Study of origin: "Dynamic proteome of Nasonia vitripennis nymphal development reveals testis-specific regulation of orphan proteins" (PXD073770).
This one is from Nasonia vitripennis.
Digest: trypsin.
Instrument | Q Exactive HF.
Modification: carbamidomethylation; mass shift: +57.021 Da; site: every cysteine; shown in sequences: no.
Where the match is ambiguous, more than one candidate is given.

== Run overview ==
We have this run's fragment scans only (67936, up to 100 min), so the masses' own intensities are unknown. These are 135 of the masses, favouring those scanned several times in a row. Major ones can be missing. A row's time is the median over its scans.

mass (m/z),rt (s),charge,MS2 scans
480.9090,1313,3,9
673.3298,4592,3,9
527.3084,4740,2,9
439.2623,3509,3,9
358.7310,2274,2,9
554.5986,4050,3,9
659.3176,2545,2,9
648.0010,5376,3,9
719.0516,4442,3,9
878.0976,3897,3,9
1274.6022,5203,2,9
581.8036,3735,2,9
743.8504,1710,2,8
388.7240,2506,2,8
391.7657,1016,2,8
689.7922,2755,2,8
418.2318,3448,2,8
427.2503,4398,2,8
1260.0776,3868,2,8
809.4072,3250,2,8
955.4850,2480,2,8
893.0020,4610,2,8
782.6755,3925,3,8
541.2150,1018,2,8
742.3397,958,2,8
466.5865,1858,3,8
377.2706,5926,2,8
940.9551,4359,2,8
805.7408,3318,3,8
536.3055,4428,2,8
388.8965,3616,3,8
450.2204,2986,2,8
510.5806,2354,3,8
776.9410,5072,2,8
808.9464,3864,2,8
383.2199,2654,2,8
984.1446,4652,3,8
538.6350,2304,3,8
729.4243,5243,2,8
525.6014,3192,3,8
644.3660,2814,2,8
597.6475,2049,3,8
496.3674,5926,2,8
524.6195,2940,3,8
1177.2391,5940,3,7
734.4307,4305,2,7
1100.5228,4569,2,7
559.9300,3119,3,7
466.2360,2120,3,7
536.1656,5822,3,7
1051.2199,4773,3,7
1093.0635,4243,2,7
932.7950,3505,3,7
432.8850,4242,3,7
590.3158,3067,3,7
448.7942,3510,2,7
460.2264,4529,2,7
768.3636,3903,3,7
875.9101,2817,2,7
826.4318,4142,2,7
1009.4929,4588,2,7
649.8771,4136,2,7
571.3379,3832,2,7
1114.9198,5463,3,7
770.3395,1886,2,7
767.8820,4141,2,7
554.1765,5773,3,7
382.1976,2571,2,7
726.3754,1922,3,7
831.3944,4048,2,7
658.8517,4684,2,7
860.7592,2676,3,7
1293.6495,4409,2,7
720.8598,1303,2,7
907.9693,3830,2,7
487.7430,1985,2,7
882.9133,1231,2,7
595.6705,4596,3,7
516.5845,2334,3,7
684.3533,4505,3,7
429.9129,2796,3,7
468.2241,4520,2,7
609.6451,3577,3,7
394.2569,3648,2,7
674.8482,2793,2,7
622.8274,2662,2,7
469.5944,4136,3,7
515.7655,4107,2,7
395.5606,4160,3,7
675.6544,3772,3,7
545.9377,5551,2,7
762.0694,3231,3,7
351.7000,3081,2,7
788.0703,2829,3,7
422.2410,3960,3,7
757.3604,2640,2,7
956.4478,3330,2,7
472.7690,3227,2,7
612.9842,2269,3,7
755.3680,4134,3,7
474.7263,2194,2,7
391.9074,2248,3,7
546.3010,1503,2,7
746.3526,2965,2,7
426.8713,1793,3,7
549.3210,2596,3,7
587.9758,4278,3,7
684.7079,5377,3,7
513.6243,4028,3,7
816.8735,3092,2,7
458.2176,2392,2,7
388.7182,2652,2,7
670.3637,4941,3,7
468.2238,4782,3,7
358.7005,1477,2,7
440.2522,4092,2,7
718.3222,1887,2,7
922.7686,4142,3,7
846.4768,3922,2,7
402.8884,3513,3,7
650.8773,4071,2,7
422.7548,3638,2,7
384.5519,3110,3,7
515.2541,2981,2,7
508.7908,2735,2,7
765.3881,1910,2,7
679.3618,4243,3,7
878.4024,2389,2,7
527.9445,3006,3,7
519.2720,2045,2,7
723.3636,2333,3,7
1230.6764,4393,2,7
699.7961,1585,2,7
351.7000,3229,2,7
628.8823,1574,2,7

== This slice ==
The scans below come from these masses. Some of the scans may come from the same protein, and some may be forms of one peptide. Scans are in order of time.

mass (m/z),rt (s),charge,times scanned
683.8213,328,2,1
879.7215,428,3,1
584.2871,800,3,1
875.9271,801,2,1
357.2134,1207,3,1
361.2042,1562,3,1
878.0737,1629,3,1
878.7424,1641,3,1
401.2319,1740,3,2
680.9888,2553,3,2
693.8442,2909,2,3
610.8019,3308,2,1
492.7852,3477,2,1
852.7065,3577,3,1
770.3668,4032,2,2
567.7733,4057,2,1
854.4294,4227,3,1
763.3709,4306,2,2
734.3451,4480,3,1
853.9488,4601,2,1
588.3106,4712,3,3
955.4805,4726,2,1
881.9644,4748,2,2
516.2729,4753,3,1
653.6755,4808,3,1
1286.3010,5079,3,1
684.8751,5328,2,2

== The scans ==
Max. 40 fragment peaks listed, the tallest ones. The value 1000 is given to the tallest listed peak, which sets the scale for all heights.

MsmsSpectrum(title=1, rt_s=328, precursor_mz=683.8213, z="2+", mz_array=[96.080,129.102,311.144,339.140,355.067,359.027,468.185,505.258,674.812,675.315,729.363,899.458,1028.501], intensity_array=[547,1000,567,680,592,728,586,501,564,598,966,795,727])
What each peak is: y1-18 129.102, a4 311.144, b4 339.140, b5 468.185, y4 505.258, precursor-18^2+ 674.812, precursor-17^2+ 675.315, y6 729.363, y8 899.458, y9 1028.501
Proposed sequence: SGGHEGISHETQK
ID confidence: highly likely, 90%
Protein: glutaminase (A0A7M7ITK3)

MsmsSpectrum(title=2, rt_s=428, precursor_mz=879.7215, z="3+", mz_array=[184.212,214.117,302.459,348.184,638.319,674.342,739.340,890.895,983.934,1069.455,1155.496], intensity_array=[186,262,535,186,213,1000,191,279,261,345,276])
What each peak is: b3 214.117, y3 348.184, y6 674.342, y14^2+ 739.340, y17^2+ 890.895, y19^2+ 983.934, y21^2+ 1069.455
Proposed sequence: AAANGNGNGESSESGSNNSKEPTQSNK as its M+1 isotope
ID confidence: more likely than not, 65%
Competing matches: AAANGN(deam)GNGESSESGSNNSKEPTQSNK (less likely, 10%); AAAN(deam)GNGNGESSESGSNNSKEPTQSNK (less likely, 10%); another sequence or form (less likely, 15%)
The 1 Da shift has two readings: isotope or deamidation.
Protein: glutaminase (A0A7M7ITK3)

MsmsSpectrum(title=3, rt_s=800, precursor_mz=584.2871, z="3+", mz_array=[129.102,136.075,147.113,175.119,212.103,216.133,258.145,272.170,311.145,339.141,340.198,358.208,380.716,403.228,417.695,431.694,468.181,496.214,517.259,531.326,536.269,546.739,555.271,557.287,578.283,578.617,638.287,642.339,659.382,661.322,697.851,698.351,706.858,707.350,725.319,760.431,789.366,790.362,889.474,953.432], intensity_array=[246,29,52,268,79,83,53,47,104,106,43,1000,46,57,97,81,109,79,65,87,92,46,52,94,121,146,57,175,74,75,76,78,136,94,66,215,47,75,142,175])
Against scan 1, the neutral mass is about 384.21 Da heavier. The peaks in common include scan 1's b4 and b5. Moved by the same mass: scan 1's y4 to 889.474 (y7 here).
What each peak is: y1 175.119, internal GIS 258.145, a4 311.145, b4 339.141, internal TQK-18 340.198, internal TQK 358.208, y6^2+ 380.716, y3 403.228, b9^2+ 431.694, b5 468.181, b10^2+ 496.214, y13^3+ 517.259, y4 531.326, y14^3+ 536.269, b11^2+ 546.739, y9^2+ 557.287, precursor-18^3+ 578.283, precursor-17^3+ 578.617, b7 638.287, y11^2+ 642.339, y5 659.382, y12-18^2+ 697.851, y12-17^2+ 698.351, y12^2+ 706.858, b8 725.319, y6 760.431, y7 889.474
Proposed sequence: SGGHEGISHETQKLDR
ID confidence: almost certain, 99%
Protein: glutaminase (A0A7M7ITK3)

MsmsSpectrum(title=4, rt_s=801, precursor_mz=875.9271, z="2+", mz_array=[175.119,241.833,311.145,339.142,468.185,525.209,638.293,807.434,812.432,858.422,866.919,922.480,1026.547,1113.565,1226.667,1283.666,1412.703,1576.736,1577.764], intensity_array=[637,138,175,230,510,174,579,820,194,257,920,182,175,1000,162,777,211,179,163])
The same neutral mass as scan 3, at another charge and at about the same time. Recurring here: that scan's b4, b5, b7 and y1.
What each peak is: y1 175.119, a4 311.145, b4 339.142, b5 468.185, b6 525.209, b7 638.293, precursor-18^2+ 866.919, y8 1026.547, y9 1113.565, y10 1226.667, y11 1283.666, y12 1412.703, b15 1576.736
Proposed sequence: SGGHEGISHETQKLDR
ID confidence: highly likely, 90%
Protein: glutaminase (A0A7M7ITK3)

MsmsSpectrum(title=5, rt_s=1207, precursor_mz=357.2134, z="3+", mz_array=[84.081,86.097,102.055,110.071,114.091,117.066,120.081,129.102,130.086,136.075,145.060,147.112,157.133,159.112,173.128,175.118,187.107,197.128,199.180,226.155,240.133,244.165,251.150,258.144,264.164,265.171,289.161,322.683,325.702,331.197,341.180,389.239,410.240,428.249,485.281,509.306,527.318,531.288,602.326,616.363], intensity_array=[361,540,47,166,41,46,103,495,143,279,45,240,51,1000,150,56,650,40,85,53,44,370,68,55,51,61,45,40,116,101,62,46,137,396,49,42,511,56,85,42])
What each peak is: K-17 immonium 84.081, L/I immonium 86.097, E immonium 102.055, y1-18 129.102, y1-17 130.086, y1 147.112, y2-18 226.155, b2-18 240.133, y2 244.165, b2 258.144, b4-18 410.240, b4 428.249
Proposed sequence: KEGIGEVIPK
ID confidence: highly likely, 95%
Protein: peptidylprolyl isomerase (A0A7M7GCH4)

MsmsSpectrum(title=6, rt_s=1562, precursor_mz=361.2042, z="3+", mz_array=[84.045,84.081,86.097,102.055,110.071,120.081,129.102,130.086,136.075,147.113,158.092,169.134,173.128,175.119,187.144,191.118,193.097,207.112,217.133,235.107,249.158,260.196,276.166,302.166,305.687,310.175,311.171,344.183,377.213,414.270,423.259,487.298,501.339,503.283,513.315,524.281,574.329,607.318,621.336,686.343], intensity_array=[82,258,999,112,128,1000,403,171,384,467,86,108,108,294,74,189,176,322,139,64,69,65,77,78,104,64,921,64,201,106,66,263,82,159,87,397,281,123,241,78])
What each peak is: nothing assigned
Proposed sequence: none found

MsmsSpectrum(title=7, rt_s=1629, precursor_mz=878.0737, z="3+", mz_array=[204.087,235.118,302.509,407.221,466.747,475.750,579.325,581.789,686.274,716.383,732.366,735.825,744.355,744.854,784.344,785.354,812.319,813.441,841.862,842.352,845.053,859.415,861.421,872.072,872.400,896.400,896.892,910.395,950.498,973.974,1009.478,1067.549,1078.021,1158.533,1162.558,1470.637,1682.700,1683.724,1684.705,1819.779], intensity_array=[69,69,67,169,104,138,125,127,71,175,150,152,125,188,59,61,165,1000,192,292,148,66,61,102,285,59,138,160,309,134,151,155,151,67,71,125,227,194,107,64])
What each peak is: internal HP 235.118, y7^2+ 407.221, y8^2+ 475.750, y5 579.325, y10^2+ 581.789, b6 686.274, y6 716.383, b13^2+ 735.825, b14^2+ 784.344, y7 813.441, b15^2+ 841.862, y22^3+ 845.053, precursor-18^3+ 872.072, precursor-17^3+ 872.400, b16^2+ 910.395, y8 950.498, y17^2+ 973.974, y18^2+ 1009.478, y19^2+ 1078.021, y10 1162.558, b13 1470.637, b15 1682.700, b16 1819.779
Proposed sequence: VSMCHAGRPWSSNPDHPHYVAAR
ID confidence: highly likely, 90%
Protein: Peptidase M20 dimerisation domain-containing protein (A0A7M7HCK2)

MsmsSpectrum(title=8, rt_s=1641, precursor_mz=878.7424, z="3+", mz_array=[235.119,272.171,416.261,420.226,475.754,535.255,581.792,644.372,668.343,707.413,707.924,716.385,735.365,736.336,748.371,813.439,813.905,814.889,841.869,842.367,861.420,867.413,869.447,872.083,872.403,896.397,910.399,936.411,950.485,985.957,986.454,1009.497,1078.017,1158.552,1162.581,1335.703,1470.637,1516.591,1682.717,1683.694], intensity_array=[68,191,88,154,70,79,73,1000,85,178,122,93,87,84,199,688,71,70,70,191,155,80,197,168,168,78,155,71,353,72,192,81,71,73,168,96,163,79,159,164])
What each peak is: internal HP 235.119, y4 416.261, y8^2+ 475.754, y10^2+ 581.792, y6 716.385, y7 813.439, b15^2+ 841.869, b15^2+ isotope 842.367, y15^2+ 867.413, precursor-18^3+ 872.083, precursor-17^3+ 872.403, b16^2+ 910.399, y8 950.485, y18^2+ 1009.497, y19^2+ 1078.017, y10 1162.581, b13 1470.637, b15 1682.717
Proposed sequence: VSMCHAGRPWSSNPDHPHYVAAR as its M+2 isotope
ID confidence: highly likely, 90%
Protein: Peptidase M20 dimerisation domain-containing protein (A0A7M7HCK2)

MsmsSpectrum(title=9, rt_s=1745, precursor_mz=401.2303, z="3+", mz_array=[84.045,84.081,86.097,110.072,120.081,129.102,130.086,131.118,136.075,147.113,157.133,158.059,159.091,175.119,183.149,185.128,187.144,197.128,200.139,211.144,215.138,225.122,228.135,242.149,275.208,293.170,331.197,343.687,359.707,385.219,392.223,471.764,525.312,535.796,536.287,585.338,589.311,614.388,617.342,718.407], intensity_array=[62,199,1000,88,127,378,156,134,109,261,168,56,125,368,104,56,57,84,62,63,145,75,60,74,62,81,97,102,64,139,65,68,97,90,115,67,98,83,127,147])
What each peak is: E-18 immonium 84.045, K-17 immonium 84.081, L/I immonium 86.097, y1-18 129.102, y1-17 130.086, y1 147.113, b2-17 225.122, b2 242.149, y2 275.208, y6^2+ 359.707, y8-18^2+ 471.764, y9-18^2+ 535.796, y9-17^2+ 536.287, y6 718.407
Proposed sequence: LQELTDNLKK
ID confidence: highly likely, 90%
Protein: glutaminase (A0A7M7ITK3)

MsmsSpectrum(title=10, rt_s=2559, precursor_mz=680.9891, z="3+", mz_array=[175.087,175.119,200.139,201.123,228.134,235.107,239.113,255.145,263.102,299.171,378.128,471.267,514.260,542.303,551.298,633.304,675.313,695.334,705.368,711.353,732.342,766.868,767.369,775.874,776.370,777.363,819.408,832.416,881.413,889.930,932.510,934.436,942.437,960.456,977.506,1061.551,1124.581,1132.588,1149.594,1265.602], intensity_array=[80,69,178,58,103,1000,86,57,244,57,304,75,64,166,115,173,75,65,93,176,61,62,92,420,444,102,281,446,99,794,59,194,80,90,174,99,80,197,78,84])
What each peak is: nothing assigned
Proposed sequence: not identified

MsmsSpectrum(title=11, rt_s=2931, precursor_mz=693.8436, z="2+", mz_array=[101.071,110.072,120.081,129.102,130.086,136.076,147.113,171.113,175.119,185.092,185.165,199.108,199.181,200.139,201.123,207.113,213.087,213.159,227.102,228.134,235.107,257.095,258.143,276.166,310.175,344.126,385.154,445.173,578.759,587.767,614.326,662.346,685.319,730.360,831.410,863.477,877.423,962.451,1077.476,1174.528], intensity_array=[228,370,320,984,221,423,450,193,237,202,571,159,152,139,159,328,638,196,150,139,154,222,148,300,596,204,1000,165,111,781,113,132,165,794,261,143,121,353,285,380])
What each peak is: y1-18 129.102, y1-17 130.086, y1 147.113, a2 185.165, b2 213.159, y2-18 258.143, internal PDM 344.126, internal PDMT 445.173, y10-18^2+ 578.759, y10^2+ 587.767, y6 730.360, y7 831.410, y8 962.451, y9 1077.476, y10 1174.528
Proposed sequence: IVPDMTPEEVEK
ID confidence: almost certain, 99%
Protein: Peptidase M20 dimerisation domain-containing protein (A0A7M7HCK2)

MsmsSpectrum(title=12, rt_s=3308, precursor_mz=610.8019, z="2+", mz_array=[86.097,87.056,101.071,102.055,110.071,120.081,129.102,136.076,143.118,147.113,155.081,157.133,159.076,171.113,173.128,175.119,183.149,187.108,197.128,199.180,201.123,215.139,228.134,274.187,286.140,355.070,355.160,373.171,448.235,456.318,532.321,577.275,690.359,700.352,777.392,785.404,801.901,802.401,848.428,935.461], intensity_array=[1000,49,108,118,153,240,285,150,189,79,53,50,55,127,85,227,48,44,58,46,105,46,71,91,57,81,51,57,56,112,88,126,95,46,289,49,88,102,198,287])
What each peak is: L/I immonium 86.097, E immonium 102.055, internal SA 159.076, internal IS-28 173.128, y1 175.119, internal IS 201.123, b3 286.140, b4-18 355.160, b4 373.171, y3 448.235, y4 577.275, y5 690.359, y6 777.392, y7 848.428, y8 935.461
Proposed sequence: GDISASIECLR
ID confidence: almost certain, 99%
Protein: Aldehyde dehydrogenase domain-containing protein (A0A7M7QWC3)

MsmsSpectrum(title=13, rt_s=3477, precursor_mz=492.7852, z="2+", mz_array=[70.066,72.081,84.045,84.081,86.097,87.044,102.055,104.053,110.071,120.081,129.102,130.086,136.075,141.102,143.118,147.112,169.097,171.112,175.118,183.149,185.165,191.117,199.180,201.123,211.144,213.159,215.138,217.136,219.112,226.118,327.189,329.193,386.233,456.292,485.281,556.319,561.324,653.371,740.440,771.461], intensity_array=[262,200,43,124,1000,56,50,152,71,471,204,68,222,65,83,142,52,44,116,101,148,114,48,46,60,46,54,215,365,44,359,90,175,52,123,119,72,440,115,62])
What each peak is: P immonium 70.066, V immonium 72.081, L/I immonium 86.097, F immonium 120.081, internal PA-28 141.102, internal PA 169.097, y1 175.118, internal LP-28 183.149, a2 191.117, internal LP 211.144, b2 219.112, internal PAG 226.118, y7^2+ 327.189, y3 329.193, y5 485.281, y6 556.319, y7 653.371
Proposed sequence: FALPAGVPGR
ID confidence: almost certain, 99%
Protein: CAP-Gly domain-containing protein (A0A7M7T6U5)

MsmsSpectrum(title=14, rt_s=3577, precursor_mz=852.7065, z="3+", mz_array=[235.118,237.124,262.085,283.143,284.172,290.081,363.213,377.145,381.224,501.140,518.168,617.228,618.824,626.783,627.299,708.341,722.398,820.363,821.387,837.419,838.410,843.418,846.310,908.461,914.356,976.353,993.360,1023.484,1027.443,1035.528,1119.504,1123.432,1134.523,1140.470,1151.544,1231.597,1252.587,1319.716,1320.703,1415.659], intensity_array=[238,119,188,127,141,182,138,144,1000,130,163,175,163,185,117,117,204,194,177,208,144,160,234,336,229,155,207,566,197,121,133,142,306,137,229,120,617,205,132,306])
What each peak is: internal PH 235.118, a2 262.085, y2 284.172, b2 290.081, y3-18 363.213, internal NDF 377.145, y3 381.224, b4-17 501.140, b4 518.168, b5 617.228, y12^2+ 708.341, y6 722.398, y7 837.419, b7 846.310, y8 908.461, b8-17 976.353, b8 993.360, y9 1023.484, b9-17 1123.432, y10-17 1134.523, y10 1151.544, y11 1252.587, y12 1415.659
Proposed sequence: CENNVNDFFYTQDADNNLPHK as its M+1 isotope
ID confidence: highly likely, 90%

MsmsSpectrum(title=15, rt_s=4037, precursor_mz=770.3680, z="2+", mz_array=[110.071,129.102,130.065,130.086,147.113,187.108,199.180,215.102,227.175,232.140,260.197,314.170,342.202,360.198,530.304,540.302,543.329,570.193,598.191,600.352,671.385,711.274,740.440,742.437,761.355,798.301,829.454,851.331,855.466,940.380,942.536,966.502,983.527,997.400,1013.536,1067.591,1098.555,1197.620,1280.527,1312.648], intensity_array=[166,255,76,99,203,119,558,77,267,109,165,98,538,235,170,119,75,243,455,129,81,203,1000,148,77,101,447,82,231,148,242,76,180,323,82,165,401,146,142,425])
What each peak is: nothing assigned
Proposed sequence: unassigned
Seems to contain ions of: IIDVDQDPLGIQGR [z=2] - b2 227.175, y2 232.140, b3 342.202, y3 360.198, y5 530.304, y7 740.440, y8 855.466, y9 983.527, y10 1098.555, y11 1197.620, y12 1312.648

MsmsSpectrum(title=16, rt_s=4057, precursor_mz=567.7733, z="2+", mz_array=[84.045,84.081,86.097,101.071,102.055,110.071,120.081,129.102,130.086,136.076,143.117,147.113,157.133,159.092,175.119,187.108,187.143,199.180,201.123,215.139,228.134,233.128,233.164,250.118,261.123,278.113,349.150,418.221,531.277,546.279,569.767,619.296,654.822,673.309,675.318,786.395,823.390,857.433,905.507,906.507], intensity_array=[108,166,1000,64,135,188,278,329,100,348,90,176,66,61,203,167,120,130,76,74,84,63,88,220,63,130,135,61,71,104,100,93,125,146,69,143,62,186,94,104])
What each peak is: L/I immonium 86.097, F immonium 120.081, Y immonium 136.076, y1 175.119, a2 250.118, b2 278.113, b3 349.150, y5 673.309, y6 786.395, y7 857.433
Proposed sequence: NYALGFYMR
ID confidence: almost certain, 99%
Protein: glutaminase (A0A7M7ITK3)

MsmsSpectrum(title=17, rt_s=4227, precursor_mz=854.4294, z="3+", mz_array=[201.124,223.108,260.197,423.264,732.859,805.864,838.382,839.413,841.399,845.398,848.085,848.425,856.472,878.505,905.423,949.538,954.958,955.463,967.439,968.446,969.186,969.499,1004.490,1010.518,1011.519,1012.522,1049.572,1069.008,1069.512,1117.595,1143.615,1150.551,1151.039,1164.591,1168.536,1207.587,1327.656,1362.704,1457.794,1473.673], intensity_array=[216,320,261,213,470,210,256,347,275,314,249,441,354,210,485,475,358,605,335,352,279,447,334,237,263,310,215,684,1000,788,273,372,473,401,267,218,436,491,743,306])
What each peak is: y2 260.197, y3 423.264, b14^2+ 805.864, b7 839.413, b15^2+ 841.399, precursor-17^3+ 848.085, precursor-17^3+ isotope 848.425, y7 878.505, b16^2+ 905.423, y8 949.538, b17^2+ 954.958, b17^2+ isotope 955.463, b8 968.446, b18^2+ 1004.490, b19^2+ 1069.008, b19^2+ isotope 1069.512, y10 1143.615, b20^2+ 1150.551, b10 1168.536, b13 1473.673
Proposed sequence: WGNRPIDEAETFGHAQVVEYLK as its M+2 isotope
ID confidence: almost certain, 99%
Protein: glutaminase (A0A7M7ITK3)

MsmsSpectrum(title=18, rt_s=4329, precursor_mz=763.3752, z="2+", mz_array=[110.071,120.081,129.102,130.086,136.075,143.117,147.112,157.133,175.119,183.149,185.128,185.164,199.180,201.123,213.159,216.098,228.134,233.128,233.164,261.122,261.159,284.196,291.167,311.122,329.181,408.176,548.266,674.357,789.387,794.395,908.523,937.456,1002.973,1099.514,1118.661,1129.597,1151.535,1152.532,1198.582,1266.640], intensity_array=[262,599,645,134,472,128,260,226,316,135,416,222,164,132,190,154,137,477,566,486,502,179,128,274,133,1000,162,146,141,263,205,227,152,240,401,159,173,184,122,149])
What each peak is: F immonium 120.081, y1-18 129.102, y1-17 130.086, y1 147.112, internal ASG 216.098, a2 233.164, b2 261.159, y3 291.167, y6 548.266, y8 794.395, y11 1152.532
Proposed sequence: LFIN(deam)NEFVDAASGK
ID confidence: less likely, 35%
Competing matches: LFINN(deam)EFVDAASGK (less likely, 35%); LFINNEFVDAASGK as its M+1 isotope (less likely, 5%); another sequence or form (less likely, 25%)
Protein: Aldehyde dehydrogenase domain-containing protein (A0A7M7QWC3), if the peptide is right

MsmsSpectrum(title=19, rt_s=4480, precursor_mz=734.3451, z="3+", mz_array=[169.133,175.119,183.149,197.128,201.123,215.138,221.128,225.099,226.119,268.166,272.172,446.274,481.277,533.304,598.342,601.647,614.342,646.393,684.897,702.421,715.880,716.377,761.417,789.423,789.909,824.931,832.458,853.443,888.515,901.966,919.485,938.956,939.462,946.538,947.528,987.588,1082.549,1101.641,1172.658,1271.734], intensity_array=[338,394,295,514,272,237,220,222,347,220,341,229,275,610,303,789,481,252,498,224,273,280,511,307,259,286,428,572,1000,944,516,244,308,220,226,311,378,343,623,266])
What each peak is: nothing assigned
Proposed sequence: no confident match

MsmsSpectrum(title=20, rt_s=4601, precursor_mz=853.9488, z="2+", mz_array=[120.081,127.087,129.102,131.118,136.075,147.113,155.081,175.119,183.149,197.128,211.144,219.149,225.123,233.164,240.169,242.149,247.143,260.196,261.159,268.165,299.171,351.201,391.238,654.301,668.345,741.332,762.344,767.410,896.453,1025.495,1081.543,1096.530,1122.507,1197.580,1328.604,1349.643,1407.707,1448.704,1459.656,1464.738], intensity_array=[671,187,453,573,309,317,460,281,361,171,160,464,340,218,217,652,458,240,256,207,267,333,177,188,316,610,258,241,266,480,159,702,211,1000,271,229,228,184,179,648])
What each peak is: nothing assigned
Proposed sequence: no peptide assigned
Seems to contain ions of: LQGPITAEEVNYMLK [z=2] - y1 147.113, b2 242.149, y2 260.196, b3 299.171, y3 391.238, y5 668.345, y6 767.410, y7 896.453, y8 1025.495, y9 1096.530, y10 1197.580, y13 1464.738

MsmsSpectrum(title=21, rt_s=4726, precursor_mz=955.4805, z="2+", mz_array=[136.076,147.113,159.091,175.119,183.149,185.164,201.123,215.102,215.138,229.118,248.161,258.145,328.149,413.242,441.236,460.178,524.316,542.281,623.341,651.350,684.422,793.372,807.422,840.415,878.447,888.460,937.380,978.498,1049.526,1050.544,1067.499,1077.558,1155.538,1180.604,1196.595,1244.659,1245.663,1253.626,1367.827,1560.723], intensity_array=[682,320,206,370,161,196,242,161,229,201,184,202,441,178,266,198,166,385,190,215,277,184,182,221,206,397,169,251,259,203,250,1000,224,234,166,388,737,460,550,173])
What each peak is: y1 175.119, y5 651.350, y9 1049.526, y10 1196.595, y11 1253.626
Proposed sequence: LAGGEN(deam)LGFNNAVFLSER as its M+1 isotope
ID confidence: more likely than not, 70%
Competing matches: LAGGENLGFNNAVFLSER as its M+2 isotope (less likely, 15%); another sequence or form (less likely, 15%)
The 1 Da shift has two readings: isotope or deamidation.
Protein: glutaminase (A0A7M7ITK3)

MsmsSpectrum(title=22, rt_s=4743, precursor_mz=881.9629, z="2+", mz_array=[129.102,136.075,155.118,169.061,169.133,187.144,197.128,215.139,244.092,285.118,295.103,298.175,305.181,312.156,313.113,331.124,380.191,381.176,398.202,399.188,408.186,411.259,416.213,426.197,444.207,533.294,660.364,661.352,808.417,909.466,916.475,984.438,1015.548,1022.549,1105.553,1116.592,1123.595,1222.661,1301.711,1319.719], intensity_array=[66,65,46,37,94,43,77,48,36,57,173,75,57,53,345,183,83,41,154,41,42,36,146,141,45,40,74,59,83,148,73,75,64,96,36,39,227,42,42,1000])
What each peak is: y1-18 129.102, b2-18 169.061, internal PV-28 169.133, internal TL-28 187.144, internal PV 197.128, internal TL 215.139, b3 244.092, internal SIP 298.175, y3 305.181, b4-18 313.113, b4 331.124, internal IPVT 411.259, a5 416.213, b5-18 426.197, b5 444.207, y5 533.294, y12^2+ 660.364, y6 661.352, y7 808.417, y8 909.466, y9 1022.549, y10 1123.595, y11 1222.661, y12-18 1301.711, y12 1319.719
Proposed sequence: EGGSIPVTLTFQEVTGK
ID confidence: almost certain, 99%
Protein: Peptidase M20 dimerisation domain-containing protein (A0A7M7HCK2)

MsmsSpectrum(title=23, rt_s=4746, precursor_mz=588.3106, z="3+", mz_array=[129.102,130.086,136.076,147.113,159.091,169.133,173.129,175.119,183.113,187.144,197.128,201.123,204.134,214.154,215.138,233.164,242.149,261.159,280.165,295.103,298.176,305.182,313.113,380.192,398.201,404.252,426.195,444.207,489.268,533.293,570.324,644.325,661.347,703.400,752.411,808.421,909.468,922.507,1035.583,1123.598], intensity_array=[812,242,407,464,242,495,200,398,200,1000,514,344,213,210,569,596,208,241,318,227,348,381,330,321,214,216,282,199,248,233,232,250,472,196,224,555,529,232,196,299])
Same neutral mass as scan 22, in a different charge state and at about the same time. Recurring here: that scan's b5, y3, y5, y6, y7, y8 and y10.
What each peak is: y1-18 129.102, y1-17 130.086, y1 147.113, y2 204.134, internal SIP-18 280.165, internal SIP 298.176, y3 305.182, b4-18 313.113, y4 404.252, b5-18 426.195, b5 444.207, y5 533.293, y6-17 644.325, y6 661.347, y7 808.421, y8 909.468, y10 1123.598
Proposed sequence: EGGSIPVTLTFQEVTGK
ID confidence: almost certain, 99%
Protein: Peptidase M20 dimerisation domain-containing protein (A0A7M7HCK2)

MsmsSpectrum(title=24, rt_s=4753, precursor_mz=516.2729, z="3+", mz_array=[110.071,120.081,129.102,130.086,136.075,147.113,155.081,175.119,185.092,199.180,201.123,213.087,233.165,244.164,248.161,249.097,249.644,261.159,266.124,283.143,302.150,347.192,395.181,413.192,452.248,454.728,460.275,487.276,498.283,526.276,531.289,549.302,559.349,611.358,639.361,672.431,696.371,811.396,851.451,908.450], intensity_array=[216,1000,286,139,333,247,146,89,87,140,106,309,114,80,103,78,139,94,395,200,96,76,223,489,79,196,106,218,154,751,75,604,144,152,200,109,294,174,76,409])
What each peak is: H immonium 110.071, F immonium 120.081, y1-18 129.102, y1-17 130.086, y1 147.113, internal PG 155.081, internal PD-28 185.092, internal PD 213.087, internal FI-28 233.165, y2 248.161, b2-17 249.097, internal FI 261.159, b2 266.124, internal FPG 302.150, b3-18 395.181, b3 413.192, y4 452.248, y8^2+ 454.728, a4 498.283, b4 526.276, y5-18 531.289, y5 549.302, b5 639.361, y6 696.371, y7 811.396, y8 908.450
Proposed sequence: HQFIIPDFPGFTK
ID confidence: almost certain, 99%
Protein: glutaminase (A0A7M7ITK3)

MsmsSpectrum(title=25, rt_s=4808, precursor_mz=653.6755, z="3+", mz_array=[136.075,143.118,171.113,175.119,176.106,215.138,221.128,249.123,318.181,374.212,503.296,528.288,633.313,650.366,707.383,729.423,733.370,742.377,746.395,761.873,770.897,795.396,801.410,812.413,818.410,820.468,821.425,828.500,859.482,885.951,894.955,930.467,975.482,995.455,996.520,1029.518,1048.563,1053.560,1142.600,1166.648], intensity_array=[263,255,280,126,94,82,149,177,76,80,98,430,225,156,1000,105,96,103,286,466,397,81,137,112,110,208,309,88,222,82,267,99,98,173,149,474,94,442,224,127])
What each peak is: a2 143.118, b2 171.113, y1 175.119, internal FT-28 221.128, internal FT 249.123, b3 318.181, y4 374.212, y6 633.313, y7 746.395, y15^2+ 770.897, y16-18^2+ 812.413, y16^2+ 821.425, y8 859.482, y17-18^2+ 885.951, y17^2+ 894.955, y18^2+ 930.467, y10 1053.560, y11 1166.648
Proposed sequence: VAFTGSTEIGHLIMQAAGR
ID confidence: almost certain, 99%
Protein: Aldehyde dehydrogenase domain-containing protein (A0A7M7QWC3)

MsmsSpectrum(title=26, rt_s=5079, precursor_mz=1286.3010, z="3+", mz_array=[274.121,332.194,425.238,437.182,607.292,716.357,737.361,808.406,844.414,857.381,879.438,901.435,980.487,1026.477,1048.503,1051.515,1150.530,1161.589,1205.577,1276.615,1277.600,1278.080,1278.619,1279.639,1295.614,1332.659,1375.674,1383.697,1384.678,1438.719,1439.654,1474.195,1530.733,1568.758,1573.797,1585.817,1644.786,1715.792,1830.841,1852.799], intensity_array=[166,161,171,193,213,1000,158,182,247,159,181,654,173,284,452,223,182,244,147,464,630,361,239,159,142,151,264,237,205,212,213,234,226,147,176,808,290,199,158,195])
What each peak is: nothing assigned
Proposed sequence: unknown

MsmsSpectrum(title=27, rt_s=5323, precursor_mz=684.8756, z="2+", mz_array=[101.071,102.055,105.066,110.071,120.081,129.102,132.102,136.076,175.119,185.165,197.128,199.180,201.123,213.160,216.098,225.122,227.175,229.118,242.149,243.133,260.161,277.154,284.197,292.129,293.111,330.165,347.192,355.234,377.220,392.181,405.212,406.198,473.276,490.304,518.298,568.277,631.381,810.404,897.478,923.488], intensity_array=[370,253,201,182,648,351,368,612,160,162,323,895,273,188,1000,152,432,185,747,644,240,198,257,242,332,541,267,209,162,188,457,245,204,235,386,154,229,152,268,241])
What each peak is: Q immonium 101.071, E immonium 102.055, y1 132.102, Y immonium 136.076, a2 199.180, b2 227.175, y2-18 242.149, y2-17 243.133, y2 260.161, b3 284.197, internal GAY 292.129, y3-17 330.165, y3 347.192, b4 355.234, internal YEV 392.181, internal LGAY 405.212, internal LYE 406.198, a5 490.304, b5 518.298, b6 631.381, b8 923.488
Proposed sequence: LLGAYLYEVSQI
ID confidence: almost certain, 99%
Protein: Peptidase M20 dimerisation domain-containing protein (A0A7M7HCK2)

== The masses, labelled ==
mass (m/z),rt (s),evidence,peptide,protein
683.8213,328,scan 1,SGGHEGISHETQK,glutaminase (A0A7M7ITK3)
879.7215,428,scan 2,AAANGNGNGESSESGSNNSKEPTQSNK as its M+1 isotope (uncertain),glutaminase (A0A7M7ITK3)
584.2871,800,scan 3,SGGHEGISHETQKLDR,glutaminase (A0A7M7ITK3)
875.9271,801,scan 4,SGGHEGISHETQKLDR,glutaminase (A0A7M7ITK3)
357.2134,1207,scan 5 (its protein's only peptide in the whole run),KEGIGEVIPK,peptidylprolyl isomerase (A0A7M7GCH4) (rests on one peptide)
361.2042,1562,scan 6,unknown,-
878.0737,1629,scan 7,VSMCHAGRPWSSNPDHPHYVAAR,Peptidase M20 dimerisation domain-containing protein (A0A7M7HCK2)
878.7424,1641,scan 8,VSMCHAGRPWSSNPDHPHYVAAR as its M+2 isotope,Peptidase M20 dimerisation domain-containing protein (A0A7M7HCK2)
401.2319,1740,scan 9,LQELTDNLKK,glutaminase (A0A7M7ITK3)
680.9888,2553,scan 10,unknown,-
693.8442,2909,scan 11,IVPDMTPEEVEK,Peptidase M20 dimerisation domain-containing protein (A0A7M7HCK2)
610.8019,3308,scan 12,GDISASIECLR,Aldehyde dehydrogenase domain-containing protein (A0A7M7QWC3)
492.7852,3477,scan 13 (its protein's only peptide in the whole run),FALPAGVPGR,CAP-Gly domain-containing protein (A0A7M7T6U5) (rests on one peptide)
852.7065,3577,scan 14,CENNVNDFFYTQDADNNLPHK as its M+1 isotope,-
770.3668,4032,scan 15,unknown,-
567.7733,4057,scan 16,NYALGFYMR,glutaminase (A0A7M7ITK3)
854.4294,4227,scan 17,WGNRPIDEAETFGHAQVVEYLK as its M+2 isotope,glutaminase (A0A7M7ITK3)
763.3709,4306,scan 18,LFIN(deam)NEFVDAASGK (only a guess),"Aldehyde dehydrogenase domain-containing protein (A0A7M7QWC3), if the peptide is right"
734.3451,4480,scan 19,unknown,-
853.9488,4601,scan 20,unknown,-
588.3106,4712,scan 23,EGGSIPVTLTFQEVTGK,Peptidase M20 dimerisation domain-containing protein (A0A7M7HCK2)
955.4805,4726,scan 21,LAGGEN(deam)LGFNNAVFLSER as its M+1 isotope (uncertain),glutaminase (A0A7M7ITK3)
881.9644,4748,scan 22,EGGSIPVTLTFQEVTGK,Peptidase M20 dimerisation domain-containing protein (A0A7M7HCK2)
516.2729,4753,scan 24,HQFIIPDFPGFTK,glutaminase (A0A7M7ITK3)
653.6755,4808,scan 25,VAFTGSTEIGHLIMQAAGR,Aldehyde dehydrogenase domain-containing protein (A0A7M7QWC3)
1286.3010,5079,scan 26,unknown,-
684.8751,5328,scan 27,LLGAYLYEVSQI,Peptidase M20 dimerisation domain-containing protein (A0A7M7HCK2)

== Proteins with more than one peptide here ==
- Scans 1, 2, 3, 4, 9, 16, 17, 21 and 24: 8 peptides of glutaminase (A0A7M7ITK3). These scans cover residues 125-134, 139-154, 174-186, 326-343, 349-357, 587-608 and 622-648 of its 667 residues.
- Scans 7, 8, 11, 22, 23 and 27: 4 peptides of Peptidase M20 dimerisation domain-containing protein (A0A7M7HCK2). These scans cover residues 348-359, 380-402, 418-434 and 466-477 of its 477 residues.
- Scans 12 and 25: 2 peptides of Aldehyde dehydrogenase domain-containing protein (A0A7M7QWC3). These scans cover residues 110-120 and 231-249 of its 487 residues. Scan 18 may belong here too.